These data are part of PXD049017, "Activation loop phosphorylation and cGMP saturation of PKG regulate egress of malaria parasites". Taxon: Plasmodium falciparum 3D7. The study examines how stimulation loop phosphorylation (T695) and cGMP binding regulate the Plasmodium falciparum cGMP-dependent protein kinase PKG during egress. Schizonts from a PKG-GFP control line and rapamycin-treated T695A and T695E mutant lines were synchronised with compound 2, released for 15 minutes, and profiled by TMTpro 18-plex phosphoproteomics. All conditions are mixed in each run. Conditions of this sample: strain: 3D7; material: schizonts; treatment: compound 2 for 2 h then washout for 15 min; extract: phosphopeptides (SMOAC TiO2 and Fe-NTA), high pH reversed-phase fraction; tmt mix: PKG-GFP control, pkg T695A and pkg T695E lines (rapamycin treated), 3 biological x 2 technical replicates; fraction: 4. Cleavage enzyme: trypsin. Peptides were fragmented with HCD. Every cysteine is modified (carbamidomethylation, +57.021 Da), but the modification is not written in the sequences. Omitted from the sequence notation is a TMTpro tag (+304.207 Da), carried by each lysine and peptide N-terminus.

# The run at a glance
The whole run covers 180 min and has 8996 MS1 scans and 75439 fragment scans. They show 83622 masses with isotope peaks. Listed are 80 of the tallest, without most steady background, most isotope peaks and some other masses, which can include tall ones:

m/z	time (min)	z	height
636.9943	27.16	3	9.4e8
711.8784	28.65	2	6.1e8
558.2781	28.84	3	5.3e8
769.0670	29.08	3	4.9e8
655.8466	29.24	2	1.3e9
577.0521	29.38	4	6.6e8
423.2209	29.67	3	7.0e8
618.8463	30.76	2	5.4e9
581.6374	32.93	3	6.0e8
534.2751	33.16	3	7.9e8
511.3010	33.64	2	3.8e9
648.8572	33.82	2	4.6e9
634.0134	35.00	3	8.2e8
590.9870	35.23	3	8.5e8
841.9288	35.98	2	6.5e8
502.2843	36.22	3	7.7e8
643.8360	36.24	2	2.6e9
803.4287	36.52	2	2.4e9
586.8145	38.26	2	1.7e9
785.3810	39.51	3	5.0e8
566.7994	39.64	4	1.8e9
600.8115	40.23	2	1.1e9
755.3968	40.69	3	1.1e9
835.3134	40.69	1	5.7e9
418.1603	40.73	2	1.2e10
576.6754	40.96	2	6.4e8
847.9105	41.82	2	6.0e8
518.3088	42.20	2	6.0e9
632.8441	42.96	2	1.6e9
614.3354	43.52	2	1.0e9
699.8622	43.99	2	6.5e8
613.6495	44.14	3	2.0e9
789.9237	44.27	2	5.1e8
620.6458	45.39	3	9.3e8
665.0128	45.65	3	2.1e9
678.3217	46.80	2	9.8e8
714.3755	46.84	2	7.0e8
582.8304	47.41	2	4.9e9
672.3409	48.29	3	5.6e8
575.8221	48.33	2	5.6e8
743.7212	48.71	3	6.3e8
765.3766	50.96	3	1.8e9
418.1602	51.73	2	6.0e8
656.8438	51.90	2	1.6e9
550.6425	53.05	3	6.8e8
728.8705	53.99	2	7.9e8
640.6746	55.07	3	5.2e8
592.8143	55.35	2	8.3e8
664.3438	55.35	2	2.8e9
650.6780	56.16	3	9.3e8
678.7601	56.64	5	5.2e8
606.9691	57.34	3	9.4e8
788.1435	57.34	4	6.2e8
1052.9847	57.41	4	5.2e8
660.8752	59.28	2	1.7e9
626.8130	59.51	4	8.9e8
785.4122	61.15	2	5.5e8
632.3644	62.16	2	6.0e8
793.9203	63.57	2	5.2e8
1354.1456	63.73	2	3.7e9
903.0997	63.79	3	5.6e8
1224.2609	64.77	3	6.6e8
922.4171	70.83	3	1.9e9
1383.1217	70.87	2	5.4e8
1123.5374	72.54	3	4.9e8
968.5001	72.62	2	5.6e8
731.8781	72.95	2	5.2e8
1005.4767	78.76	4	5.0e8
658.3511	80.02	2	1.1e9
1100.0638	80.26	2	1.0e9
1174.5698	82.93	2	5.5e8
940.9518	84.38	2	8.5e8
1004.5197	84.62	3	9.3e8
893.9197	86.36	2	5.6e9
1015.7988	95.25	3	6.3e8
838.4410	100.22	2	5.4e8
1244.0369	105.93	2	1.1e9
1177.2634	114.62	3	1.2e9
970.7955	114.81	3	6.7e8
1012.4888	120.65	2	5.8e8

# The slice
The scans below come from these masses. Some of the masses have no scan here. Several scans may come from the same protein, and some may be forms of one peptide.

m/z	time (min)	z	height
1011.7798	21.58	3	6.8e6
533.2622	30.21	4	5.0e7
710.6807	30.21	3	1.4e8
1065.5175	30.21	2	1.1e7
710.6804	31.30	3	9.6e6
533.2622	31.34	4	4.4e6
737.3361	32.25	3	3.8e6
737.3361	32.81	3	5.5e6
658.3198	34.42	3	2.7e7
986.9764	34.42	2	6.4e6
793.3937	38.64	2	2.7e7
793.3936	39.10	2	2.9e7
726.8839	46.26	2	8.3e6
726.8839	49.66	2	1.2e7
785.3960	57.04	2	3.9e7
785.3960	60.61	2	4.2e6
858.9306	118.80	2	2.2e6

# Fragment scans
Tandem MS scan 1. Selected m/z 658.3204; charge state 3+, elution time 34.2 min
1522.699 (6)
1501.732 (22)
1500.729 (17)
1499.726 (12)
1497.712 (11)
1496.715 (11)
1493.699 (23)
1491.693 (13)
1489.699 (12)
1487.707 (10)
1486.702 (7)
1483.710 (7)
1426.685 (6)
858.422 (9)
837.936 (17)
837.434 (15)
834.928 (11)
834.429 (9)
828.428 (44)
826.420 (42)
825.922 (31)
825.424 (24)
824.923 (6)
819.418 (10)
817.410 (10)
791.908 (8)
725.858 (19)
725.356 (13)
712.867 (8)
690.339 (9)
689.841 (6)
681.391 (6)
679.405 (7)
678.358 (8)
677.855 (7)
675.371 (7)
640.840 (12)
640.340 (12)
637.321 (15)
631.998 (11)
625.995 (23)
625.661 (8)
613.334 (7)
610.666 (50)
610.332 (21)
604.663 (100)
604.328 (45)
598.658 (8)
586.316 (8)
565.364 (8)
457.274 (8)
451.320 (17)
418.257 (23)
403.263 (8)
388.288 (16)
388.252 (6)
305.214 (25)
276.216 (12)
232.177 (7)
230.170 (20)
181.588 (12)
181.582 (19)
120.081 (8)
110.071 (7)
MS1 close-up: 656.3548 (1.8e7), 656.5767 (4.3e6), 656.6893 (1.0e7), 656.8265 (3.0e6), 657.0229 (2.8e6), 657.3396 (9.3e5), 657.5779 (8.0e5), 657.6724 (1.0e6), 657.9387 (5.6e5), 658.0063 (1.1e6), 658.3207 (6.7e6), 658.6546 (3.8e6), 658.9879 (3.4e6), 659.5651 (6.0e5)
Assignment: M[Oxidation]S[Phospho]EQFDRNNK, probability 90%
From: GYF domain-containing protein (PF3D7_0604500, C6KSP3)
Peak labels:
1522.699 (6) [?]
1501.732 (22) [?]
1500.729 (17) [?]
1499.726 (12) [?]
1497.712 (11) [?]
1496.715 (11) [?]
1493.699 (23) [?]
1491.693 (13) [?]
1489.699 (12) [?]
1487.707 (10) [?]
1486.702 (7) [?]
1483.710 (7) [?]
1426.685 (6) [?]
858.422 (9) [?]
837.936 (17) [?]
837.434 (15) [?]
834.928 (11) [?]
834.429 (9) [?]
828.428 (44) [?]
826.420 (42) [?]
825.922 (31) [?]
825.424 (24) [?]
824.923 (6) [?]
819.418 (10) [?]
817.410 (10) [?]
791.908 (8) [?]
725.858 (19) [?]
725.356 (13) [?]
712.867 (8) [?]
690.339 (9) [?]
689.841 (6) [?]
681.391 (6) [?]
679.405 (7) [y3]
678.358 (8) [y8++ isotope]
677.855 (7) [y8++]
675.371 (7) [?]
640.840 (12) [?]
640.340 (12) [?]
637.321 (15) [?]
631.998 (11) [?]
625.995 (23) [?]
625.661 (8) [precursor-H3PO4+++]
613.334 (7) [y7++]
610.666 (50) [?]
610.332 (21) [?]
604.663 (100) [?]
604.328 (45) [y7-H2O++]
598.658 (8) [?]
586.316 (8) [?]
565.364 (8) [y2]
457.274 (8) [?]
451.320 (17) [y1]
418.257 (23) [y4++]
403.263 (8) [?]
388.288 (16) [?]
388.252 (6) [?]
305.214 (25) [intact tag]
276.216 (12) [?]
232.177 (7) [?]
230.170 (20) [?]
181.588 (12) [?]
181.582 (19) [?]
120.081 (8) [immonium F]
110.071 (7) [?]

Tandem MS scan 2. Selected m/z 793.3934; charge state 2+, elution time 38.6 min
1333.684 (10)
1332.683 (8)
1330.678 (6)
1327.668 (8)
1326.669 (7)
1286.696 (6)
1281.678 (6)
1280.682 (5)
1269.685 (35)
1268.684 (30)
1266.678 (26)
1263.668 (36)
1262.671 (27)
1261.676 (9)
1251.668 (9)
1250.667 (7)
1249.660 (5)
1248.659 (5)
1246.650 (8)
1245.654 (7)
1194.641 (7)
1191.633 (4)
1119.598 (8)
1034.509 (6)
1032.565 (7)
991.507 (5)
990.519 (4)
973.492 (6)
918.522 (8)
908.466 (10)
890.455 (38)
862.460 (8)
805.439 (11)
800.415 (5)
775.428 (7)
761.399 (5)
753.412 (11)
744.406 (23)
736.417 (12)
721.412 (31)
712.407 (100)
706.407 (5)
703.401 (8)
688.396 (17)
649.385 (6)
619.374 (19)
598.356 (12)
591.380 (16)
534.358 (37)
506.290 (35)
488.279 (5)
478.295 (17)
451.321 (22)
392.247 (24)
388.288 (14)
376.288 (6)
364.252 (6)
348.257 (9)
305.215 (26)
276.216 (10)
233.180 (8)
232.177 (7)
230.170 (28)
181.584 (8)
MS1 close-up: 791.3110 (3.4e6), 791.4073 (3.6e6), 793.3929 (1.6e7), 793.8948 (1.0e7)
Assignment: SNIS[Phospho]SDM[Oxidation]K, probability 65%; SNISS[Phospho]DM[Oxidation]K, probability 30%
Localization is not certain.
From: GYF domain-containing protein (PF3D7_0604500, C6KSP3)
Peak labels, taking the likeliest candidate:
1333.684 (10) [?]
1332.683 (8) [?]
1330.678 (6) [?]
1327.668 (8) [?]
1326.669 (7) [?]
1286.696 (6) [?]
1281.678 (6) [?]
1280.682 (5) [?]
1269.685 (35) [?]
1268.684 (30) [?]
1266.678 (26) [?]
1263.668 (36) [?]
1262.671 (27) [?]
1261.676 (9) [?]
1251.668 (9) [?]
1250.667 (7) [?]
1249.660 (5) [?]
1248.659 (5) [?]
1246.650 (8) [?]
1245.654 (7) [?]
1194.641 (7) [?]
1191.633 (4) [?]
1119.598 (8) [?]
1034.509 (6) [?]
1032.565 (7) [?]
991.507 (5) [?]
990.519 (4) [?]
973.492 (6) [?]
918.522 (8) [?]
908.466 (10) [?]
890.455 (38) [b6-H3PO4]
862.460 (8) [?]
805.439 (11) [?]
800.415 (5) [y4]
775.428 (7) [b5-H3PO4]
761.399 (5) [precursor-CH4SO++]
753.412 (11) [?]
744.406 (23) [precursor-H3PO4++]
736.417 (12) [y4-CH4SO]
721.412 (31) [?]
712.407 (100) [?]
706.407 (5) [?]
703.401 (8) [?]
688.396 (17) [b4-H3PO4]
649.385 (6) [y3-CH4SO]
619.374 (19) [b3]
598.356 (12) [y2]
591.380 (16) [a3]
534.358 (37) [y2-CH4SO]
506.290 (35) [b2]
488.279 (5) [b2-H2O]
478.295 (17) [a2]
451.321 (22) [y1]
392.247 (24) [b1]
388.288 (14) [?]
376.288 (6) [?]
364.252 (6) [a1]
348.257 (9) [?]
305.215 (26) [intact tag]
276.216 (10) [?]
233.180 (8) [?]
232.177 (7) [?]
230.170 (28) [?]
181.584 (8) [?]

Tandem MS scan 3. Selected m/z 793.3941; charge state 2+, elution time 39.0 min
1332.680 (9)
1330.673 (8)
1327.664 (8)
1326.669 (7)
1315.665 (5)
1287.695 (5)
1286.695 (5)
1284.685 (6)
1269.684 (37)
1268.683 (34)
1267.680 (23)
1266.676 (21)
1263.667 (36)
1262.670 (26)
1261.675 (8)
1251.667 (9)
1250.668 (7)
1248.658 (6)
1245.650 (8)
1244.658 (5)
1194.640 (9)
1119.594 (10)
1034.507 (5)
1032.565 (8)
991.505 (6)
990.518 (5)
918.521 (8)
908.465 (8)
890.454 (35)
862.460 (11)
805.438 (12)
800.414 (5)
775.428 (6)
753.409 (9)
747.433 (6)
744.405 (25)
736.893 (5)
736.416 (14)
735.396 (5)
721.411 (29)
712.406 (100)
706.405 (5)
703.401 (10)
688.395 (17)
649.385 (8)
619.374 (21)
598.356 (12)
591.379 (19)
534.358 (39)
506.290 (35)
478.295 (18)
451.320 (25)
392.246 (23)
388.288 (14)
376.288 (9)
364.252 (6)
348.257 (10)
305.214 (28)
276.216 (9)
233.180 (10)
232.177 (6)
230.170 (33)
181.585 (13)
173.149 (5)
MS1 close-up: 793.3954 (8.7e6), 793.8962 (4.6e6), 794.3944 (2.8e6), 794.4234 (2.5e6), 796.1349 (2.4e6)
Assignment: SNIS[Phospho]SDM[Oxidation]K, probability 65%; SNISS[Phospho]DM[Oxidation]K, probability 35%
Localization is not certain.
From: GYF domain-containing protein (PF3D7_0604500, C6KSP3)
Peak labels, taking the likeliest candidate:
1332.680 (9) [?]
1330.673 (8) [?]
1327.664 (8) [?]
1326.669 (7) [?]
1315.665 (5) [?]
1287.695 (5) [?]
1286.695 (5) [?]
1284.685 (6) [?]
1269.684 (37) [?]
1268.683 (34) [?]
1267.680 (23) [?]
1266.676 (21) [?]
1263.667 (36) [?]
1262.670 (26) [?]
1261.675 (8) [?]
1251.667 (9) [?]
1250.668 (7) [?]
1248.658 (6) [?]
1245.650 (8) [?]
1244.658 (5) [?]
1194.640 (9) [?]
1119.594 (10) [?]
1034.507 (5) [?]
1032.565 (8) [?]
991.505 (6) [?]
990.518 (5) [?]
918.521 (8) [?]
908.465 (8) [?]
890.454 (35) [b6-H3PO4]
862.460 (11) [?]
805.438 (12) [?]
800.414 (5) [y4]
775.428 (6) [b5-H3PO4]
753.409 (9) [?]
747.433 (6) [?]
744.405 (25) [precursor-H3PO4++]
736.893 (5) [?]
736.416 (14) [y4-CH4SO]
735.396 (5) [?]
721.411 (29) [?]
712.406 (100) [?]
706.405 (5) [?]
703.401 (10) [?]
688.395 (17) [b4-H3PO4]
649.385 (8) [y3-CH4SO]
619.374 (21) [b3]
598.356 (12) [y2]
591.379 (19) [a3]
534.358 (39) [y2-CH4SO]
506.290 (35) [b2]
478.295 (18) [a2]
451.320 (25) [y1]
392.246 (23) [b1]
388.288 (14) [?]
376.288 (9) [?]
364.252 (6) [a1]
348.257 (10) [?]
305.214 (28) [intact tag]
276.216 (9) [?]
233.180 (10) [?]
232.177 (6) [?]
230.170 (33) [?]
181.585 (13) [?]
173.149 (5) [?]

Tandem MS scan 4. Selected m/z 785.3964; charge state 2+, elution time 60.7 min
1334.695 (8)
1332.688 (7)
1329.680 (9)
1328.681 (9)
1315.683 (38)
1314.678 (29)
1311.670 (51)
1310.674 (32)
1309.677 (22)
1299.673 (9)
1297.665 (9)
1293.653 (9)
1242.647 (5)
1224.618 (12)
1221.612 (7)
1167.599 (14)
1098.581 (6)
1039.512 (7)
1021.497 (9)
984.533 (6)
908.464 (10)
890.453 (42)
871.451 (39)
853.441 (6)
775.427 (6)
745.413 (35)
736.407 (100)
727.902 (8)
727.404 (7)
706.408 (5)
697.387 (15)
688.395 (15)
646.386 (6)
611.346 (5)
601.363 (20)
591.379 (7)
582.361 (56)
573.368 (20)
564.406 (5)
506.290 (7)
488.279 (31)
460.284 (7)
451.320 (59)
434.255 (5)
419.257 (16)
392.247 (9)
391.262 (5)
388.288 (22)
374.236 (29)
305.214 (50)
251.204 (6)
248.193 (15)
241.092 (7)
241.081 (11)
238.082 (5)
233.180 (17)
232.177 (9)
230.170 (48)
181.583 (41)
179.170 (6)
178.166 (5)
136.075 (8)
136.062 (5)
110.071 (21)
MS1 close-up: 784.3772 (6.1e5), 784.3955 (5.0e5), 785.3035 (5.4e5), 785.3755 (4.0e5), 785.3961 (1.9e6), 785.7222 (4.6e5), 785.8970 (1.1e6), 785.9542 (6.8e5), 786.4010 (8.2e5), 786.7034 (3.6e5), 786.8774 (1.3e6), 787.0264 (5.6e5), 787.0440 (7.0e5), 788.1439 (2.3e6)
Assignment: S[Phospho]NISSDMK, probability 99%
From: GYF domain-containing protein (PF3D7_0604500, C6KSP3)
Peak labels:
1334.695 (8) [?]
1332.688 (7) [?]
1329.680 (9) [?]
1328.681 (9) [?]
1315.683 (38) [?]
1314.678 (29) [?]
1311.670 (51) [?]
1310.674 (32) [?]
1309.677 (22) [?]
1299.673 (9) [?]
1297.665 (9) [?]
1293.653 (9) [?]
1242.647 (5) [?]
1224.618 (12) [?]
1221.612 (7) [?]
1167.599 (14) [?]
1098.581 (6) [y7]
1039.512 (7) [?]
1021.497 (9) [b7-H3PO4]
984.533 (6) [y6]
908.464 (10) [?]
890.453 (42) [b6-H3PO4]
871.451 (39) [y5]
853.441 (6) [y5-H2O]
775.427 (6) [b5-H3PO4]
745.413 (35) [?]
736.407 (100) [precursor-H3PO4++]
727.902 (8) [?]
727.404 (7) [?]
706.408 (5) [?]
697.387 (15) [y3]
688.395 (15) [b4-H3PO4]
646.386 (6) [?]
611.346 (5) [?]
601.363 (20) [b3-H3PO4]
591.379 (7) [?]
582.361 (56) [y2]
573.368 (20) [?]
564.406 (5) [?]
506.290 (7) [?]
488.279 (31) [b2-H3PO4]
460.284 (7) [?]
451.320 (59) [y1]
434.255 (5) [?]
419.257 (16) [?]
392.247 (9) [?]
391.262 (5) [?]
388.288 (22) [?]
374.236 (29) [?]
305.214 (50) [intact tag]
251.204 (6) [?]
248.193 (15) [?]
241.092 (7) [?]
241.081 (11) [?]
238.082 (5) [?]
233.180 (17) [?]
232.177 (9) [?]
230.170 (48) [?]
181.583 (41) [?]
179.170 (6) [?]
178.166 (5) [?]
136.075 (8) [?]
136.062 (5) [?]
110.071 (21) [?]

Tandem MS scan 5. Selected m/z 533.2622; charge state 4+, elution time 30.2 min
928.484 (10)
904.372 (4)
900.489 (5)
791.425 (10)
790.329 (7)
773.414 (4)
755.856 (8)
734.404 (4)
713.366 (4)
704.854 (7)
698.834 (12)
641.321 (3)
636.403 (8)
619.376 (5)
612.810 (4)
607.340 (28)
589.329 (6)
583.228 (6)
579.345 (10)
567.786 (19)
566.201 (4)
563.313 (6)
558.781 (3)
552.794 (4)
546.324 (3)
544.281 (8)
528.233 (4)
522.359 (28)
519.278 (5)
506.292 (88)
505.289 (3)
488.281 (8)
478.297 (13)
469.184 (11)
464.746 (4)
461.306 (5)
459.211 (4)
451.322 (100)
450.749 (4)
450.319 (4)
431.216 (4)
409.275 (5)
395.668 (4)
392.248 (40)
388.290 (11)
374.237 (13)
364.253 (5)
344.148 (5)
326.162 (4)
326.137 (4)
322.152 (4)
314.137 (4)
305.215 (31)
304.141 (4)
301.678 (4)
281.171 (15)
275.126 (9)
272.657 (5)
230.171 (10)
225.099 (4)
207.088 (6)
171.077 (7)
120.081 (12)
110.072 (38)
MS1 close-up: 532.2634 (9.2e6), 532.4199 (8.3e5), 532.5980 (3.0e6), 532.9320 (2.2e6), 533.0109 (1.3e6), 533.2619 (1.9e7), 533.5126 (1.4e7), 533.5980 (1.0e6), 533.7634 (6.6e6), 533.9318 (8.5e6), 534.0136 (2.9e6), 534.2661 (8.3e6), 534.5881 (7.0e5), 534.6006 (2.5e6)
Assignment: SNTPSHHS[Phospho]FDNAK, probability 99%
From: GYF domain-containing protein (PF3D7_0604500, C6KSP3)
Peak labels:
928.484 (10) [b6]
904.372 (4) [?]
900.489 (5) [a6]
791.425 (10) [b5]
790.329 (7) [?]
773.414 (4) [b5-H2O]
755.856 (8) [b11-H3PO4++]
734.404 (4) [y4-NH3]
713.366 (4) [y10-H3PO4++]
704.854 (7) [?]
698.834 (12) [b10-H3PO4++]
641.321 (3) [b9-H3PO4++]
636.403 (8) [y3]
619.376 (5) [y3-NH3]
612.810 (4) [?]
607.340 (28) [b3]
589.329 (6) [b3-H2O]
583.228 (6) [?]
579.345 (10) [a3]
567.786 (19) [b8-H3PO4++]
566.201 (4) [?]
563.313 (6) [?]
558.781 (3) [?]
552.794 (4) [y7-H3PO4++]
546.324 (3) [?]
544.281 (8) [?]
528.233 (4) [?]
522.359 (28) [y2]
519.278 (5) [?]
506.292 (88) [b2]
505.289 (3) [?]
488.281 (8) [b2-H2O]
478.297 (13) [a2]
469.184 (11) [?]
464.746 (4) [b6++]
461.306 (5) [?]
459.211 (4) [PSHH internal]
451.322 (100) [y1]
450.749 (4) [?]
450.319 (4) [?]
431.216 (4) [?]
409.275 (5) [?]
395.668 (4) [?]
392.248 (40) [b1]
388.290 (11) [?]
374.237 (13) [?]
364.253 (5) [a1]
344.148 (5) [?]
326.162 (4) [?]
326.137 (4) [?]
322.152 (4) [PSH internal]
314.137 (4) [?]
305.215 (31) [intact tag]
304.141 (4) [PSH-H2O internal]
301.678 (4) [?]
281.171 (15) [?]
275.126 (9) [HH internal]
272.657 (5) [?]
230.171 (10) [?]
225.099 (4) [SH internal]
207.088 (6) [SH-H2O internal]
171.077 (7) [?]
120.081 (12) [immonium F]
110.072 (38) [immonium H]

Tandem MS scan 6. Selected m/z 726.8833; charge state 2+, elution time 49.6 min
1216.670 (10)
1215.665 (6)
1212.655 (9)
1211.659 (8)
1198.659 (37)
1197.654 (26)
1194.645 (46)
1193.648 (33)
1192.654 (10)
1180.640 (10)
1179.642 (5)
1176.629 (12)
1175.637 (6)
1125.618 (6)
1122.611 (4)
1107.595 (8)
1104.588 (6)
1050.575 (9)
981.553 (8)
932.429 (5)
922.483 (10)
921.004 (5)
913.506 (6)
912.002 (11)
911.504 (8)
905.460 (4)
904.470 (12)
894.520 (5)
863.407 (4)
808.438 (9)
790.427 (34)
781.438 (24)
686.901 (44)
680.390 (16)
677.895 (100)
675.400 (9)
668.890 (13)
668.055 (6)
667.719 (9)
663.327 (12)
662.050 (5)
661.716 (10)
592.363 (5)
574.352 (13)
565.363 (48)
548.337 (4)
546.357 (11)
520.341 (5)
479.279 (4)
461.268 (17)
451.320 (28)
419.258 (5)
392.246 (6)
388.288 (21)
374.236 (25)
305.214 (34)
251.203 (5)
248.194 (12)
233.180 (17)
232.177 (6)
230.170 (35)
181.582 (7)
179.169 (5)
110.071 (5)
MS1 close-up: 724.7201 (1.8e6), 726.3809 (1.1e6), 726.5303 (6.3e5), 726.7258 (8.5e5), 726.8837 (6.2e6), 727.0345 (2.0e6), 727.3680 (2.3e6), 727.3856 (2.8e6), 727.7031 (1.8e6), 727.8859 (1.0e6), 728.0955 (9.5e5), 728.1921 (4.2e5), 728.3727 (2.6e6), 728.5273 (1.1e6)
Assignment: S[Phospho]SITDNK, probability 55%; SS[Phospho]ITDNK, probability 40%
Localization is not certain.
From: GYF domain-containing protein (PF3D7_0604500, C6KSP3)
Peak labels, taking the likeliest candidate:
1216.670 (10) [?]
1215.665 (6) [?]
1212.655 (9) [?]
1211.659 (8) [?]
1198.659 (37) [?]
1197.654 (26) [?]
1194.645 (46) [?]
1193.648 (33) [?]
1192.654 (10) [?]
1180.640 (10) [?]
1179.642 (5) [?]
1176.629 (12) [?]
1175.637 (6) [?]
1125.618 (6) [?]
1122.611 (4) [?]
1107.595 (8) [?]
1104.588 (6) [?]
1050.575 (9) [?]
981.553 (8) [y6]
932.429 (5) [?]
922.483 (10) [?]
921.004 (5) [?]
913.506 (6) [?]
912.002 (11) [?]
911.504 (8) [?]
905.460 (4) [?]
904.470 (12) [b6-H3PO4]
894.520 (5) [y5]
863.407 (4) [?]
808.438 (9) [?]
790.427 (34) [b5-H3PO4]
781.438 (24) [y4]
686.901 (44) [?]
680.390 (16) [y3]
677.895 (100) [precursor-H3PO4++]
675.400 (9) [b4-H3PO4]
668.890 (13) [?]
668.055 (6) [?]
667.719 (9) [?]
663.327 (12) [?]
662.050 (5) [?]
661.716 (10) [?]
592.363 (5) [?]
574.352 (13) [b3-H3PO4]
565.363 (48) [y2]
548.337 (4) [y2-NH3]
546.357 (11) [?]
520.341 (5) [?]
479.279 (4) [?]
461.268 (17) [b2-H3PO4]
451.320 (28) [y1]
419.258 (5) [?]
392.246 (6) [?]
388.288 (21) [?]
374.236 (25) [?]
305.214 (34) [intact tag]
251.203 (5) [?]
248.194 (12) [?]
233.180 (17) [?]
232.177 (6) [?]
230.170 (35) [?]
181.582 (7) [?]
179.169 (5) [?]
110.071 (5) [?]

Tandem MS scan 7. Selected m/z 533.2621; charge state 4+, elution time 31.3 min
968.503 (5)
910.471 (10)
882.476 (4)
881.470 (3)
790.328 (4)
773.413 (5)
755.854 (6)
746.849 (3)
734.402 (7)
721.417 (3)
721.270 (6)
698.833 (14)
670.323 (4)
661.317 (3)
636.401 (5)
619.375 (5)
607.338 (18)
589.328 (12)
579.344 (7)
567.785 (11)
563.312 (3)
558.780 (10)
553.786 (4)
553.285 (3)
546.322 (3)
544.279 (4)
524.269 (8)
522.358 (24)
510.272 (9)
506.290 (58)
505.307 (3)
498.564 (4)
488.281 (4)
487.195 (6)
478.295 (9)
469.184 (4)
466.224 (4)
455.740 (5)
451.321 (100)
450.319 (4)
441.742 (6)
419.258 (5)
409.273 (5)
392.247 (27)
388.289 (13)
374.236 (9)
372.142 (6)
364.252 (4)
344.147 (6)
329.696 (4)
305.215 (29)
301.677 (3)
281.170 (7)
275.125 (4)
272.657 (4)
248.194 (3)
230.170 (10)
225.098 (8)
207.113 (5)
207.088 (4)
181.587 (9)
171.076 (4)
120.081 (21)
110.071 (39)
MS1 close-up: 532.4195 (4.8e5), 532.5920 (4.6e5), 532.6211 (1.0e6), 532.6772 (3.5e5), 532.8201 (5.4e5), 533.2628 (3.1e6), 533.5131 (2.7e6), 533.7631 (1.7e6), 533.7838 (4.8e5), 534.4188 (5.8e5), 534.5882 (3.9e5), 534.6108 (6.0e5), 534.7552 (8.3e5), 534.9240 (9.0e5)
The same precursor as scan 5. A modification may sit on another residue here, which would move the fragments between the two sites. Recurring here: that scan's b1, b2, b3, y1, y2 and y3.
Assignment: SNTPS[Phospho]HHSFDNAK, probability 95%
From: GYF domain-containing protein (PF3D7_0604500, C6KSP3)
Peak labels:
968.503 (5) [y6-NH3]
910.471 (10) [b6-H3PO4]
882.476 (4) [?]
881.470 (3) [y5-NH3]
790.328 (4) [?]
773.413 (5) [b5-H3PO4]
755.854 (6) [b11-H3PO4++]
746.849 (3) [?]
734.402 (7) [y4-NH3]
721.417 (3) [?]
721.270 (6) [?]
698.833 (14) [b10-H3PO4++]
670.323 (4) [?]
661.317 (3) [?]
636.401 (5) [y3]
619.375 (5) [y3-NH3]
607.338 (18) [b3]
589.328 (12) [b3-H2O]
579.344 (7) [a3]
567.785 (11) [b8-H3PO4++]
563.312 (3) [?]
558.780 (10) [?]
553.786 (4) [y7-NH3++ isotope]
553.285 (3) [y7-NH3++]
546.322 (3) [?]
544.279 (4) [?]
524.269 (8) [b7-H3PO4++]
522.358 (24) [y2]
510.272 (9) [?]
506.290 (58) [b2]
505.307 (3) [?]
498.564 (4) [?]
488.281 (4) [b2-H2O]
487.195 (6) [HSFD internal]
478.295 (9) [a2]
469.184 (4) [?]
466.224 (4) [?]
455.740 (5) [b6-H3PO4++]
451.321 (100) [y1]
450.319 (4) [?]
441.742 (6) [?]
419.258 (5) [?]
409.273 (5) [?]
392.247 (27) [b1]
388.289 (13) [?]
374.236 (9) [?]
372.142 (6) [?]
364.252 (4) [a1]
344.147 (6) [?]
329.696 (4) [?]
305.215 (29) [intact tag]
301.677 (3) [?]
281.170 (7) [?]
275.125 (4) [HH internal]
272.657 (4) [?]
248.194 (3) [?]
230.170 (10) [?]
225.098 (8) [HS internal]
207.113 (5) [?]
207.088 (4) [HS-H2O internal]
181.587 (9) [?]
171.076 (4) [?]
120.081 (21) [immonium F]
110.071 (39) [immonium H]

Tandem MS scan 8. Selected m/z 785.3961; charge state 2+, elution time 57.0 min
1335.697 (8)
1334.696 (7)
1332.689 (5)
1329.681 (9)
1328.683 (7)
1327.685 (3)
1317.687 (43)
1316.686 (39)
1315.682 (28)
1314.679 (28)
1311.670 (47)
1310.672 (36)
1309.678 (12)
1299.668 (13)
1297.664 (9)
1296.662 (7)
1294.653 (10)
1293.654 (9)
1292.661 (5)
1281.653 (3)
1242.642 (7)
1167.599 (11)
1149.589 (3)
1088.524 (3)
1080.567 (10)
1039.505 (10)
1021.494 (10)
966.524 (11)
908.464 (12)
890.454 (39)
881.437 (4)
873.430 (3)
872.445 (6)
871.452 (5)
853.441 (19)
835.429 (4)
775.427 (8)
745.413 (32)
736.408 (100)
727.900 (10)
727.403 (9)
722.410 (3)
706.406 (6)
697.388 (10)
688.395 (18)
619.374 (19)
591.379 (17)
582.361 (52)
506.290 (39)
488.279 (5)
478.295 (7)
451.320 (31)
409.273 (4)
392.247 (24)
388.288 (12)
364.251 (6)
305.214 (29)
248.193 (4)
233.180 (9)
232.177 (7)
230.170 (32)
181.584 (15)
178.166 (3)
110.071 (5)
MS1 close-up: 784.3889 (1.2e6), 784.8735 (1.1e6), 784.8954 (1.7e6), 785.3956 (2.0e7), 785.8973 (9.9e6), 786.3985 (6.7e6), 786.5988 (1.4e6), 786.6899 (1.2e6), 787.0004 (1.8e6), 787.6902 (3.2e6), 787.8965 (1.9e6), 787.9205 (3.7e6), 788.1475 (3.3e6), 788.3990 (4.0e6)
The same precursor as scan 4, but 4 min earlier. A modification may sit on another residue here, which would move the fragments between the two sites. The peaks in common include that scan's y1, y2 and y3.
Assignment: SNISS[Phospho]DMK, probability 95%
From: GYF domain-containing protein (PF3D7_0604500, C6KSP3)
Peak labels:
1335.697 (8) [?]
1334.696 (7) [?]
1332.689 (5) [?]
1329.681 (9) [?]
1328.683 (7) [?]
1327.685 (3) [?]
1317.687 (43) [?]
1316.686 (39) [?]
1315.682 (28) [?]
1314.679 (28) [?]
1311.670 (47) [?]
1310.672 (36) [?]
1309.678 (12) [?]
1299.668 (13) [?]
1297.664 (9) [?]
1296.662 (7) [?]
1294.653 (10) [?]
1293.654 (9) [?]
1292.661 (5) [?]
1281.653 (3) [?]
1242.642 (7) [?]
1167.599 (11) [?]
1149.589 (3) [?]
1088.524 (3) [?]
1080.567 (10) [y7-H3PO4]
1039.505 (10) [?]
1021.494 (10) [b7-H3PO4]
966.524 (11) [y6-H3PO4]
908.464 (12) [?]
890.454 (39) [b6-H3PO4]
881.437 (4) [?]
873.430 (3) [?]
872.445 (6) [?]
871.452 (5) [?]
853.441 (19) [y5-H3PO4]
835.429 (4) [?]
775.427 (8) [b5-H3PO4]
745.413 (32) [?]
736.408 (100) [precursor-H3PO4++]
727.900 (10) [?]
727.403 (9) [?]
722.410 (3) [?]
706.406 (6) [b4]
697.388 (10) [y3]
688.395 (18) [b4-H2O]
619.374 (19) [b3]
591.379 (17) [a3]
582.361 (52) [y2]
506.290 (39) [b2]
488.279 (5) [b2-H2O]
478.295 (7) [a2]
451.320 (31) [y1]
409.273 (4) [?]
392.247 (24) [b1]
388.288 (12) [?]
364.251 (6) [a1]
305.214 (29) [intact tag]
248.193 (4) [?]
233.180 (9) [?]
232.177 (7) [?]
230.170 (32) [?]
181.584 (15) [?]
178.166 (3) [?]
110.071 (5) [?]

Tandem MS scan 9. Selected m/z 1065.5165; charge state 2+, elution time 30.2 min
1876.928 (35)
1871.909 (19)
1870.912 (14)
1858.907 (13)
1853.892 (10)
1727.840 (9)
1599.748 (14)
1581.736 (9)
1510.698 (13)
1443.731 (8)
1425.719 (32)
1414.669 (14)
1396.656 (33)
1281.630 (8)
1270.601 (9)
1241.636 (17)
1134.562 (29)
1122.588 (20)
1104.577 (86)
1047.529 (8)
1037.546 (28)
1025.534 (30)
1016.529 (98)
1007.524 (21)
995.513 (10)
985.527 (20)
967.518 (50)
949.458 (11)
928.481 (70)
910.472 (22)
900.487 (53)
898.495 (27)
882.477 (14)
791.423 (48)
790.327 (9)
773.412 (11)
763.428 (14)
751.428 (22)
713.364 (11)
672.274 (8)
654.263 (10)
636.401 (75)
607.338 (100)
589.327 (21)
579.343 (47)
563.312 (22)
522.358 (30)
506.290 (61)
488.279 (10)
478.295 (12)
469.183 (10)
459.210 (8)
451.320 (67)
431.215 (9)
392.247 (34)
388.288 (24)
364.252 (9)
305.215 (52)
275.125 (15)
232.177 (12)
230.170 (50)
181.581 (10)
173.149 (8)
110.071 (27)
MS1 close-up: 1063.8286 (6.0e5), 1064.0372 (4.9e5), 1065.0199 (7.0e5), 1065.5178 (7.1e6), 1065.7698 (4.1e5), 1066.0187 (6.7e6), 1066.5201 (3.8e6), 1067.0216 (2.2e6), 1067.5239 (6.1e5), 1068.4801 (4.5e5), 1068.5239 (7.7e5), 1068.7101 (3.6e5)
The same neutral mass as scan 7, in a different charge state. A modification may sit on another residue here, which would move the fragments between the two sites. The peaks in common include scan 7's b1, b2, b3, y1, y2 and y3.
Assignment: SNTPSHHS[Phospho]FDNAK, probability 98%
From: GYF domain-containing protein (PF3D7_0604500, C6KSP3)
Peak labels:
1876.928 (35) [?]
1871.909 (19) [?]
1870.912 (14) [?]
1858.907 (13) [?]
1853.892 (10) [?]
1727.840 (9) [?]
1599.748 (14) [?]
1581.736 (9) [b12-H3PO4]
1510.698 (13) [b11-H3PO4]
1443.731 (8) [?]
1425.719 (32) [y10-H3PO4]
1414.669 (14) [?]
1396.656 (33) [b10-H3PO4]
1281.630 (8) [b9-H3PO4]
1270.601 (9) [?]
1241.636 (17) [y8-H3PO4]
1134.562 (29) [b8-H3PO4]
1122.588 (20) [?]
1104.577 (86) [y7-H3PO4]
1047.529 (8) [b7-H2O]
1037.546 (28) [?]
1025.534 (30) [?]
1016.529 (98) [precursor-H3PO4++]
1007.524 (21) [?]
995.513 (10) [?]
985.527 (20) [?]
967.518 (50) [y6-H3PO4]
949.458 (11) [?]
928.481 (70) [b6]
910.472 (22) [b6-H2O]
900.487 (53) [a6]
898.495 (27) [y5]
882.477 (14) [?]
791.423 (48) [b5]
790.327 (9) [?]
773.412 (11) [b5-H2O]
763.428 (14) [a5]
751.428 (22) [y4]
713.364 (11) [y10-H3PO4++]
672.274 (8) [?]
654.263 (10) [?]
636.401 (75) [y3]
607.338 (100) [b3]
589.327 (21) [b3-H2O]
579.343 (47) [a3]
563.312 (22) [?]
522.358 (30) [y2]
506.290 (61) [b2]
488.279 (10) [b2-H2O]
478.295 (12) [a2]
469.183 (10) [?]
459.210 (8) [PSHH internal]
451.320 (67) [y1]
431.215 (9) [?]
392.247 (34) [b1]
388.288 (24) [?]
364.252 (9) [a1]
305.215 (52) [intact tag]
275.125 (15) [HH internal]
232.177 (12) [?]
230.170 (50) [?]
181.581 (10) [?]
173.149 (8) [?]
110.071 (27) [immonium H]

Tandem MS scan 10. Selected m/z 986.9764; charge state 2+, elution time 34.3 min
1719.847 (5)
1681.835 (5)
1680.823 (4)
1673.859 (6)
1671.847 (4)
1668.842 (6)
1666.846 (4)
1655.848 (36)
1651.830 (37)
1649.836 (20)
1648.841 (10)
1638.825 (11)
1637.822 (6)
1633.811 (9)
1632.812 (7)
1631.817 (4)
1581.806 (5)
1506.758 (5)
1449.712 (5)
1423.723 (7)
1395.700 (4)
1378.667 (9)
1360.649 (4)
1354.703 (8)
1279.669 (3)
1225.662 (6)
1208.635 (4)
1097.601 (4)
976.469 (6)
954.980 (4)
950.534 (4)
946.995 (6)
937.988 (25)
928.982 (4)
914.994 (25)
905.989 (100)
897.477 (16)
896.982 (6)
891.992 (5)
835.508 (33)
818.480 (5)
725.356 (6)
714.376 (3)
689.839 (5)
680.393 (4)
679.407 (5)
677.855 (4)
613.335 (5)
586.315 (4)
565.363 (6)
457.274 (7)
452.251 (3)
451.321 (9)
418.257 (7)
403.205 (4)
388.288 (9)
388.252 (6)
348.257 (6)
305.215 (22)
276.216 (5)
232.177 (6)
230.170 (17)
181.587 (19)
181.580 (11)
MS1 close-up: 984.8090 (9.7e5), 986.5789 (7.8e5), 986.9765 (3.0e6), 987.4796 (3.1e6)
Same neutral mass as scan 1, in a different charge state and at about the same time. Recurring here: scan 1's y1, y2, y3, y7++ and y8++.
Assignment: M[Oxidation]S[Phospho]EQFDRNNK, probability 99%
From: GYF domain-containing protein (PF3D7_0604500, C6KSP3)
Peak labels:
1719.847 (5) [?]
1681.835 (5) [?]
1680.823 (4) [?]
1673.859 (6) [?]
1671.847 (4) [?]
1668.842 (6) [?]
1666.846 (4) [?]
1655.848 (36) [?]
1651.830 (37) [?]
1649.836 (20) [?]
1648.841 (10) [?]
1638.825 (11) [?]
1637.822 (6) [?]
1633.811 (9) [?]
1632.812 (7) [?]
1631.817 (4) [?]
1581.806 (5) [?]
1506.758 (5) [?]
1449.712 (5) [?]
1423.723 (7) [y9-H3PO4]
1395.700 (4) [?]
1378.667 (9) [?]
1360.649 (4) [?]
1354.703 (8) [y8]
1279.669 (3) [?]
1225.662 (6) [y7]
1208.635 (4) [y7-NH3]
1097.601 (4) [y6]
976.469 (6) [?]
954.980 (4) [precursor-CH4SO++]
950.534 (4) [y5]
946.995 (6) [?]
937.988 (25) [precursor-H3PO4++]
928.982 (4) [?]
914.994 (25) [?]
905.989 (100) [?]
897.477 (16) [?]
896.982 (6) [?]
891.992 (5) [?]
835.508 (33) [y4]
818.480 (5) [y4-NH3]
725.356 (6) [?]
714.376 (3) [?]
689.839 (5) [?]
680.393 (4) [?]
679.407 (5) [y3]
677.855 (4) [y8++]
613.335 (5) [y7++]
586.315 (4) [?]
565.363 (6) [y2]
457.274 (7) [?]
452.251 (3) [b1]
451.321 (9) [y1]
418.257 (7) [?]
403.205 (4) [?]
388.288 (9) [?]
388.252 (6) [?]
348.257 (6) [?]
305.215 (22) [intact tag]
276.216 (5) [?]
232.177 (6) [?]
230.170 (17) [?]
181.587 (19) [?]
181.580 (11) [?]

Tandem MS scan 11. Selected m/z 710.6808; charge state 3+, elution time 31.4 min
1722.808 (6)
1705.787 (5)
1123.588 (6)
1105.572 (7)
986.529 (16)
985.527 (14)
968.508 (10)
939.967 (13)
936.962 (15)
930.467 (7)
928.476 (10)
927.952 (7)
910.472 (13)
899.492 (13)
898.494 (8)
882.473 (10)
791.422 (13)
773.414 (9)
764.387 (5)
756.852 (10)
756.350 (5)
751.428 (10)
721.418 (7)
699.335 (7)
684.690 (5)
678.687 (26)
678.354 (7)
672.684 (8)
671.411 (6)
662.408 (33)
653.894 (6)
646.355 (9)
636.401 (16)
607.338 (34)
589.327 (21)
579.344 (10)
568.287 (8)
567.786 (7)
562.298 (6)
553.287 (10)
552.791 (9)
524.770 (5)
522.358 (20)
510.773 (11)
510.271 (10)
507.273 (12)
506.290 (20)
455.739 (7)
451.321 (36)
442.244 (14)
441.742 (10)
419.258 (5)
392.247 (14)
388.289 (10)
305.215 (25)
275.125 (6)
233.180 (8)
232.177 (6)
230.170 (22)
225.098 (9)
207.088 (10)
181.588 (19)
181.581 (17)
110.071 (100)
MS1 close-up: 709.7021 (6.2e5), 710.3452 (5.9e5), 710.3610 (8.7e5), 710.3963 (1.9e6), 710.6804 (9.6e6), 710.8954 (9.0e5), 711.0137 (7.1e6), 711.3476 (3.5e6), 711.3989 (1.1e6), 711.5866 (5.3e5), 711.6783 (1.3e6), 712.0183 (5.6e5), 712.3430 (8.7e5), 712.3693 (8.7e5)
Same neutral mass as scan 5, in a different charge state. Recurring here: that scan's b1, b2, b3, b5, b6, y1, y2 and y3.
Assignment: SNTPSHHS[Phospho]FDNAK, probability 50%; SNTPS[Phospho]HHSFDNAK, probability 45%
Localization is not certain.
From: GYF domain-containing protein (PF3D7_0604500, C6KSP3)
Peak labels, taking the likeliest candidate:
1722.808 (6) [?]
1705.787 (5) [?]
1123.588 (6) [?]
1105.572 (7) [?]
986.529 (16) [?]
985.527 (14) [?]
968.508 (10) [?]
939.967 (13) [?]
936.962 (15) [?]
930.467 (7) [?]
928.476 (10) [b6]
927.952 (7) [?]
910.472 (13) [b6-H2O]
899.492 (13) [?]
898.494 (8) [y5]
882.473 (10) [?]
791.422 (13) [b5]
773.414 (9) [b5-H2O]
764.387 (5) [?]
756.852 (10) [?]
756.350 (5) [?]
751.428 (10) [y4]
721.418 (7) [?]
699.335 (7) [?]
684.690 (5) [?]
678.687 (26) [?]
678.354 (7) [?]
672.684 (8) [?]
671.411 (6) [?]
662.408 (33) [?]
653.894 (6) [?]
646.355 (9) [?]
636.401 (16) [y3]
607.338 (34) [b3]
589.327 (21) [b3-H2O]
579.344 (10) [a3]
568.287 (8) [b8-H3PO4++ isotope]
567.786 (7) [b8-H3PO4++]
562.298 (6) [?]
553.287 (10) [?]
552.791 (9) [y7-H3PO4++]
524.770 (5) [?]
522.358 (20) [y2]
510.773 (11) [?]
510.271 (10) [?]
507.273 (12) [?]
506.290 (20) [b2]
455.739 (7) [b6-H2O++]
451.321 (36) [y1]
442.244 (14) [?]
441.742 (10) [?]
419.258 (5) [?]
392.247 (14) [b1]
388.289 (10) [?]
305.215 (25) [intact tag]
275.125 (6) [HH internal]
233.180 (8) [?]
232.177 (6) [?]
230.170 (22) [?]
225.098 (9) [SH internal]
207.088 (10) [SH-H2O internal]
181.588 (19) [?]
181.581 (17) [?]
110.071 (100) [immonium H]

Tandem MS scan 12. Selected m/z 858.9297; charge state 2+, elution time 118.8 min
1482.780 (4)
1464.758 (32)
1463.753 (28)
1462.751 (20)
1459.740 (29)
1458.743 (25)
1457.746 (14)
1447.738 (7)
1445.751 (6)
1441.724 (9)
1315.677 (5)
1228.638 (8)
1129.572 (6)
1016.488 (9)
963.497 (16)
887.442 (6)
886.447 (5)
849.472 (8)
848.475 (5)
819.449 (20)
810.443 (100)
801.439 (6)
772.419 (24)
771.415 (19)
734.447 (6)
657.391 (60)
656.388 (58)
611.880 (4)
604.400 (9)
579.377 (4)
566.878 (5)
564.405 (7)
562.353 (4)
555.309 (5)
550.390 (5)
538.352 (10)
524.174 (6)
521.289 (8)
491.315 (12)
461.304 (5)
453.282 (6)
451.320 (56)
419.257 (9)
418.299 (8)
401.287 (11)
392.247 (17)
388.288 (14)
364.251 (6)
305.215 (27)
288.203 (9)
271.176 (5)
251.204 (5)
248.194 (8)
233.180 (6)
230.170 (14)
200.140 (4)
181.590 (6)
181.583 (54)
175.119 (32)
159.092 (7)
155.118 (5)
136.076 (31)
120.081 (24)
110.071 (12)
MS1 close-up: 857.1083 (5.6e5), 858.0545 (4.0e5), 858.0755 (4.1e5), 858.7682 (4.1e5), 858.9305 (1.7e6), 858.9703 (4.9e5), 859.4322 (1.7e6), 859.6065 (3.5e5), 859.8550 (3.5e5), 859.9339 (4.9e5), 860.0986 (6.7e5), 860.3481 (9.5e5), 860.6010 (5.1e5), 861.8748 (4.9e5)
Assignment: SVIEDDWS[Phospho]LIR, probability 99%
From: GYF domain-containing protein (PF3D7_0604500, C6KSP3)
Peak labels:
1482.780 (4) [?]
1464.758 (32) [?]
1463.753 (28) [?]
1462.751 (20) [?]
1459.740 (29) [?]
1458.743 (25) [?]
1457.746 (14) [?]
1447.738 (7) [?]
1445.751 (6) [?]
1441.724 (9) [?]
1315.677 (5) [?]
1228.638 (8) [?]
1129.572 (6) [?]
1016.488 (9) [?]
963.497 (16) [b6]
887.442 (6) [?]
886.447 (5) [y7-H3PO4]
849.472 (8) [?]
848.475 (5) [b5]
819.449 (20) [?]
810.443 (100) [?]
801.439 (6) [?]
772.419 (24) [?]
771.415 (19) [y6-H3PO4]
734.447 (6) [?]
657.391 (60) [?]
656.388 (58) [y5-H3PO4]
611.880 (4) [?]
604.400 (9) [b3]
579.377 (4) [?]
566.878 (5) [?]
564.405 (7) [?]
562.353 (4) [?]
555.309 (5) [?]
550.390 (5) [?]
538.352 (10) [?]
524.174 (6) [?]
521.289 (8) [?]
491.315 (12) [b2]
461.304 (5) [?]
453.282 (6) [?]
451.320 (56) [?]
419.257 (9) [?]
418.299 (8) [?]
401.287 (11) [y3]
392.247 (17) [b1]
388.288 (14) [?]
364.251 (6) [a1]
305.215 (27) [intact tag]
288.203 (9) [y2]
271.176 (5) [y2-NH3]
251.204 (5) [?]
248.194 (8) [?]
233.180 (6) [?]
230.170 (14) [?]
200.140 (4) [?]
181.590 (6) [?]
181.583 (54) [?]
175.119 (32) [y1]
159.092 (7) [immonium W]
155.118 (5) [?]
136.076 (31) [?]
120.081 (24) [?]
110.071 (12) [?]

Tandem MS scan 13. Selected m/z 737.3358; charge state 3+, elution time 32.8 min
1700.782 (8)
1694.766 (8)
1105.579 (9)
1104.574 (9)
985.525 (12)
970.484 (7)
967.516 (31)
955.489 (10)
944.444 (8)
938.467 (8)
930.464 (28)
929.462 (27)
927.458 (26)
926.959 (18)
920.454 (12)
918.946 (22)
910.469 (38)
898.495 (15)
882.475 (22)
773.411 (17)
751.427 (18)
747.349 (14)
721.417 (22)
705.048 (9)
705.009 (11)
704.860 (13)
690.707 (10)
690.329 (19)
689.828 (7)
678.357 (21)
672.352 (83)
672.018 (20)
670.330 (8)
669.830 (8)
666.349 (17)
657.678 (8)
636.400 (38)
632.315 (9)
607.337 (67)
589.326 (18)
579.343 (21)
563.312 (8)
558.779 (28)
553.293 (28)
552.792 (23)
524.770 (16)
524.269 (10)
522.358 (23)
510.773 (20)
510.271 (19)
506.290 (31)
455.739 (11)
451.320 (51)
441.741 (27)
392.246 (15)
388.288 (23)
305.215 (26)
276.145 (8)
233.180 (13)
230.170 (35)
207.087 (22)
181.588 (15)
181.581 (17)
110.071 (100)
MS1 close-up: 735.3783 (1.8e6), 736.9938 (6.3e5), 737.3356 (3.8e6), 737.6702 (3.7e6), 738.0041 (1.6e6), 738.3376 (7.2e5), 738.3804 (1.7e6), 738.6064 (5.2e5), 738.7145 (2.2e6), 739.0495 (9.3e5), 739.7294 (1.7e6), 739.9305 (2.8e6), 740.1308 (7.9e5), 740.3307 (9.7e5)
Compared with scan 5, the neutral mass is about 79.97 Da heavier. Recurring here: that scan's b1, b2, b3, y1, y2 and y3.
Assignment: SNTPS[Phospho]HHS[Phospho]FDNAK, probability 98%
From: GYF domain-containing protein (PF3D7_0604500, C6KSP3)
Peak labels:
1700.782 (8) [?]
1694.766 (8) [?]
1105.579 (9) [y7-H3PO4 isotope]
1104.574 (9) [y7-H3PO4]
985.525 (12) [?]
970.484 (7) [?]
967.516 (31) [y6-H3PO4]
955.489 (10) [?]
944.444 (8) [?]
938.467 (8) [?]
930.464 (28) [?]
929.462 (27) [?]
927.458 (26) [?]
926.959 (18) [?]
920.454 (12) [?]
918.946 (22) [?]
910.469 (38) [b6-H3PO4]
898.495 (15) [y5]
882.475 (22) [?]
773.411 (17) [b5-H3PO4]
751.427 (18) [y4]
747.349 (14) [?]
721.417 (22) [?]
705.048 (9) [?]
705.009 (11) [?]
704.860 (13) [?]
690.707 (10) [?]
690.329 (19) [?]
689.828 (7) [?]
678.357 (21) [?]
672.352 (83) [?]
672.018 (20) [?]
670.330 (8) [?]
669.830 (8) [?]
666.349 (17) [?]
657.678 (8) [?]
636.400 (38) [y3]
632.315 (9) [?]
607.337 (67) [b3]
589.326 (18) [b3-H2O]
579.343 (21) [a3]
563.312 (8) [?]
558.779 (28) [?]
553.293 (28) [y7-H3PO4++ isotope]
552.792 (23) [y7-H3PO4++]
524.770 (16) [?]
524.269 (10) [b7-H3PO4++]
522.358 (23) [y2]
510.773 (20) [?]
510.271 (19) [?]
506.290 (31) [b2]
455.739 (11) [b6-H3PO4++]
451.320 (51) [y1]
441.741 (27) [?]
392.246 (15) [b1]
388.288 (23) [?]
305.215 (26) [intact tag]
276.145 (8) [?]
233.180 (13) [?]
230.170 (35) [?]
207.087 (22) [?]
181.588 (15) [?]
181.581 (17) [?]
110.071 (100) [immonium H]

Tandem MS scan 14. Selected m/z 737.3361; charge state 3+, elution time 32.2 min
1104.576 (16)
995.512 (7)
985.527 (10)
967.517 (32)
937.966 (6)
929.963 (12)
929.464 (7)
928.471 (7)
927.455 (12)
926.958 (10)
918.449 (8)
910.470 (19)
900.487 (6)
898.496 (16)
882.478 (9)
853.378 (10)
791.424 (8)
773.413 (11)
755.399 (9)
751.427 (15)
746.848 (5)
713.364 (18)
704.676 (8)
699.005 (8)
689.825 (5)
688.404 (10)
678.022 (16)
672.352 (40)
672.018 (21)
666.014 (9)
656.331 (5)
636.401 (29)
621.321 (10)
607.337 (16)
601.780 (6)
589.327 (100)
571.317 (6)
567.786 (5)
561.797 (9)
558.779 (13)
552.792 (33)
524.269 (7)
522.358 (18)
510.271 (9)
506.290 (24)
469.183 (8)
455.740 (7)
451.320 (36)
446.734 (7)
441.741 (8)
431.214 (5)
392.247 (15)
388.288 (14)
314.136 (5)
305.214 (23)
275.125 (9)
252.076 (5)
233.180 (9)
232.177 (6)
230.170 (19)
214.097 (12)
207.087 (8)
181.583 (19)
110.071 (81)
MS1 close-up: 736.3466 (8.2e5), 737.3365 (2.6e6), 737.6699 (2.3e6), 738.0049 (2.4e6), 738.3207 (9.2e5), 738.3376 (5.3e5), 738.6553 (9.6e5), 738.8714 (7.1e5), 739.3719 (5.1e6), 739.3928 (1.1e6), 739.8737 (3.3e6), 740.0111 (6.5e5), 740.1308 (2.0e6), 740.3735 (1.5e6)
The same precursor as scan 13. A modification may sit on another residue here, which would move the fragments between the two sites. Shared peaks include scan 13's b1, b2, y1, y2, y3, y4 and y5.
Assignment: SNT[Phospho]PSHHS[Phospho]FDNAK, probability 85%; SNTPS[Phospho]HHS[Phospho]FDNAK, probability 15%
Localization is not certain.
From: GYF domain-containing protein (PF3D7_0604500, C6KSP3)
Peak labels, taking the likeliest candidate:
1104.576 (16) [y7-H3PO4]
995.512 (7) [?]
985.527 (10) [?]
967.517 (32) [y6-H3PO4]
937.966 (6) [?]
929.963 (12) [?]
929.464 (7) [?]
928.471 (7) [?]
927.455 (12) [?]
926.958 (10) [?]
918.449 (8) [?]
910.470 (19) [b6-H3PO4]
900.487 (6) [?]
898.496 (16) [y5]
882.478 (9) [?]
853.378 (10) [b5-H2O]
791.424 (8) [?]
773.413 (11) [b5-H3PO4]
755.399 (9) [?]
751.427 (15) [y4]
746.848 (5) [?]
713.364 (18) [y10-H3PO4++]
704.676 (8) [precursor-H3PO4+++]
699.005 (8) [?]
689.825 (5) [?]
688.404 (10) [?]
678.022 (16) [?]
672.352 (40) [?]
672.018 (21) [?]
666.014 (9) [?]
656.331 (5) [?]
636.401 (29) [y3]
621.321 (10) [y8-H3PO4++]
607.337 (16) [?]
601.780 (6) [y7++]
589.327 (100) [b3-H3PO4]
571.317 (6) [?]
567.786 (5) [?]
561.797 (9) [?]
558.779 (13) [?]
552.792 (33) [y7-H3PO4++]
524.269 (7) [b7-H3PO4++]
522.358 (18) [y2]
510.271 (9) [?]
506.290 (24) [b2]
469.183 (8) [?]
455.740 (7) [b6-H3PO4++]
451.320 (36) [y1]
446.734 (7) [?]
441.741 (8) [?]
431.214 (5) [?]
392.247 (15) [b1]
388.288 (14) [?]
314.136 (5) [?]
305.214 (23) [intact tag]
275.125 (9) [HH internal]
252.076 (5) [?]
233.180 (9) [?]
232.177 (6) [?]
230.170 (19) [?]
214.097 (12) [?]
207.087 (8) [?]
181.583 (19) [?]
110.071 (81) [immonium H]

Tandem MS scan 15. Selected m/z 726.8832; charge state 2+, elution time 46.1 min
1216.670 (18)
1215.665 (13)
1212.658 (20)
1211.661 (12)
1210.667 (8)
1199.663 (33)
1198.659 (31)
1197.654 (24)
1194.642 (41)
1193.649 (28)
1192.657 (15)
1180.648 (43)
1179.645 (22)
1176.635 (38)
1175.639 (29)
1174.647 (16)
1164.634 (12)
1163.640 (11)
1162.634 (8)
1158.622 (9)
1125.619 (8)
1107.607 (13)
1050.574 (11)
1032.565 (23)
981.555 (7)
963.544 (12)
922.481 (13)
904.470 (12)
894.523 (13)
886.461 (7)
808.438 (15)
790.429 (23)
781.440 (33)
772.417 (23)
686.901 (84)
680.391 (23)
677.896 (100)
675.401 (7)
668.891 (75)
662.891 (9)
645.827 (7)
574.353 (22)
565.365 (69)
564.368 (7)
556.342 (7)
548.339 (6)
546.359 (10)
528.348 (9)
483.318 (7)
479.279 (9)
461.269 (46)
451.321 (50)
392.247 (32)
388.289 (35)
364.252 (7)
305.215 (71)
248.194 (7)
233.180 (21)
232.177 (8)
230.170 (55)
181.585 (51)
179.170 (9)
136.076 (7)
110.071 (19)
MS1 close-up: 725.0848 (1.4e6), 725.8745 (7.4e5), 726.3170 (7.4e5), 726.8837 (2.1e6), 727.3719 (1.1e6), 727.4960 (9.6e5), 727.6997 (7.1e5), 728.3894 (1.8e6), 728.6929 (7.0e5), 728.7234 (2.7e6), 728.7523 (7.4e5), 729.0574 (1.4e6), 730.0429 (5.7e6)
Assignment: SS[Phospho]ITDNK, probability 95%
From: GYF domain-containing protein (PF3D7_0604500, C6KSP3)
Peak labels:
1216.670 (18) [?]
1215.665 (13) [?]
1212.658 (20) [?]
1211.661 (12) [?]
1210.667 (8) [?]
1199.663 (33) [?]
1198.659 (31) [?]
1197.654 (24) [?]
1194.642 (41) [?]
1193.649 (28) [?]
1192.657 (15) [?]
1180.648 (43) [?]
1179.645 (22) [?]
1176.635 (38) [?]
1175.639 (29) [?]
1174.647 (16) [?]
1164.634 (12) [?]
1163.640 (11) [?]
1162.634 (8) [?]
1158.622 (9) [?]
1125.619 (8) [?]
1107.607 (13) [?]
1050.574 (11) [?]
1032.565 (23) [?]
981.555 (7) [?]
963.544 (12) [y6-H3PO4]
922.481 (13) [?]
904.470 (12) [b6-H3PO4]
894.523 (13) [y5]
886.461 (7) [?]
808.438 (15) [?]
790.429 (23) [b5-H3PO4]
781.440 (33) [y4]
772.417 (23) [?]
686.901 (84) [?]
680.391 (23) [y3]
677.896 (100) [precursor-H3PO4++]
675.401 (7) [b4-H3PO4]
668.891 (75) [?]
662.891 (9) [?]
645.827 (7) [?]
574.353 (22) [b3-H3PO4]
565.365 (69) [y2]
564.368 (7) [?]
556.342 (7) [?]
548.339 (6) [y2-NH3]
546.359 (10) [?]
528.348 (9) [?]
483.318 (7) [?]
479.279 (9) [?]
461.269 (46) [b2-H3PO4]
451.321 (50) [y1]
392.247 (32) [b1]
388.289 (35) [?]
364.252 (7) [a1]
305.215 (71) [intact tag]
248.194 (7) [?]
233.180 (21) [?]
232.177 (8) [?]
230.170 (55) [?]
181.585 (51) [?]
179.170 (9) [?]
136.076 (7) [?]
110.071 (19) [?]

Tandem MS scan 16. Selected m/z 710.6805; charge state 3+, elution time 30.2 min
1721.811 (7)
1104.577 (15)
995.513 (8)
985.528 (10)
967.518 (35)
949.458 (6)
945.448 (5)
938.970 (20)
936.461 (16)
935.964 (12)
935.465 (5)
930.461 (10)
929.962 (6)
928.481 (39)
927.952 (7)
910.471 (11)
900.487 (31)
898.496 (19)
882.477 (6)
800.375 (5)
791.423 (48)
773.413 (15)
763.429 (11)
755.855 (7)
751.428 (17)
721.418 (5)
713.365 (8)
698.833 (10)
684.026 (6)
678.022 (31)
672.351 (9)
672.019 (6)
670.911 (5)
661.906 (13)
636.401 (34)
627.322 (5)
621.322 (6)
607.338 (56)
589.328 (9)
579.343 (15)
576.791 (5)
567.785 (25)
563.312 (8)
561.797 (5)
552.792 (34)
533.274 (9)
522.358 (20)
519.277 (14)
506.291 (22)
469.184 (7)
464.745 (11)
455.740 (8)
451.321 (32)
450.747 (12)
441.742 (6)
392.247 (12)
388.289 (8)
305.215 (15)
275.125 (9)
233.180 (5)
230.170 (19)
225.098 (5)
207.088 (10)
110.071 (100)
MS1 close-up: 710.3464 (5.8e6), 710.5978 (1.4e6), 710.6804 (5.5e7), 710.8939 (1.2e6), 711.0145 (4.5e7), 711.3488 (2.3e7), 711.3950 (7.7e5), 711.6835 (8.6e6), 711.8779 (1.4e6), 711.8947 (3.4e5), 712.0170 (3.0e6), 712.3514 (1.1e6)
The same neutral mass as scan 5, at another charge and at about the same time. Shared peaks include scan 5's b2, b3, b5, b6, b6++, y1, y2 and y3.
Assignment: SNTPSHHS[Phospho]FDNAK, probability 99%
From: GYF domain-containing protein (PF3D7_0604500, C6KSP3)
Peak labels:
1721.811 (7) [?]
1104.577 (15) [y7-H3PO4]
995.513 (8) [?]
985.528 (10) [?]
967.518 (35) [y6-H3PO4]
949.458 (6) [?]
945.448 (5) [?]
938.970 (20) [?]
936.461 (16) [?]
935.964 (12) [?]
935.465 (5) [?]
930.461 (10) [?]
929.962 (6) [?]
928.481 (39) [b6]
927.952 (7) [?]
910.471 (11) [b6-H2O]
900.487 (31) [a6]
898.496 (19) [y5]
882.477 (6) [?]
800.375 (5) [?]
791.423 (48) [b5]
773.413 (15) [b5-H2O]
763.429 (11) [a5]
755.855 (7) [b11-H3PO4++]
751.428 (17) [y4]
721.418 (5) [?]
713.365 (8) [y10-H3PO4++]
698.833 (10) [b10-H3PO4++]
684.026 (6) [?]
678.022 (31) [precursor-H3PO4+++]
672.351 (9) [?]
672.019 (6) [?]
670.911 (5) [?]
661.906 (13) [?]
636.401 (34) [y3]
627.322 (5) [?]
621.322 (6) [y8-H3PO4++]
607.338 (56) [b3]
589.328 (9) [b3-H2O]
579.343 (15) [a3]
576.791 (5) [?]
567.785 (25) [b8-H3PO4++]
563.312 (8) [?]
561.797 (5) [?]
552.792 (34) [y7-H3PO4++]
533.274 (9) [b7++]
522.358 (20) [y2]
519.277 (14) [?]
506.291 (22) [b2]
469.184 (7) [?]
464.745 (11) [b6++]
455.740 (8) [b6-H2O++]
451.321 (32) [y1]
450.747 (12) [?]
441.742 (6) [?]
392.247 (12) [b1]
388.289 (8) [?]
305.215 (15) [intact tag]
275.125 (9) [HH internal]
233.180 (5) [?]
230.170 (19) [?]
225.098 (5) [SH internal]
207.088 (10) [SH-H2O internal]
110.071 (100) [immonium H]

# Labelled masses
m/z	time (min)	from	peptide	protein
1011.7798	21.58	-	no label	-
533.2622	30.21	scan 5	SNTPSHHS[Phospho]FDNAK	GYF domain-containing protein (C6KSP3)
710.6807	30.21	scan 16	SNTPSHHS[Phospho]FDNAK	GYF domain-containing protein (C6KSP3)
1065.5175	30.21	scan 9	SNTPSHHS[Phospho]FDNAK	GYF domain-containing protein (C6KSP3)
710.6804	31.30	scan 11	SNTPSHHS[Phospho]FDNAK (site uncertain)	GYF domain-containing protein (C6KSP3)
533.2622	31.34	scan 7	SNTPS[Phospho]HHSFDNAK	GYF domain-containing protein (C6KSP3)
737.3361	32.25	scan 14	SNT[Phospho]PSHHS[Phospho]FDNAK (site uncertain)	GYF domain-containing protein (C6KSP3)
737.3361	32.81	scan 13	SNTPS[Phospho]HHS[Phospho]FDNAK	GYF domain-containing protein (C6KSP3)
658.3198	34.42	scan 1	M[Oxidation]S[Phospho]EQFDRNNK	GYF domain-containing protein (C6KSP3)
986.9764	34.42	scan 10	M[Oxidation]S[Phospho]EQFDRNNK	GYF domain-containing protein (C6KSP3)
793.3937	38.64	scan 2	SNIS[Phospho]SDM[Oxidation]K (site uncertain)	GYF domain-containing protein (C6KSP3)
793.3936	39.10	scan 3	SNIS[Phospho]SDM[Oxidation]K (site uncertain)	GYF domain-containing protein (C6KSP3)
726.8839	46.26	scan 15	SS[Phospho]ITDNK	GYF domain-containing protein (C6KSP3)
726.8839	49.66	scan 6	S[Phospho]SITDNK (site uncertain)	GYF domain-containing protein (C6KSP3)
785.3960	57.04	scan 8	SNISS[Phospho]DMK	GYF domain-containing protein (C6KSP3)
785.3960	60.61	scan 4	S[Phospho]NISSDMK	GYF domain-containing protein (C6KSP3)
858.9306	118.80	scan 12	SVIEDDWS[Phospho]LIR	GYF domain-containing protein (C6KSP3)

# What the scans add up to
- Scans 1, 2, 3, 4, 5, 6, 7, 8, 9, 10, 11, 12, 13, 14, 15 and 16: 5 peptides of GYF domain-containing protein (PF3D7_0604500, C6KSP3). These scans cover residues 395-402, 806-818, 847-857, 860-866 and 877-886 of its 2874 residues.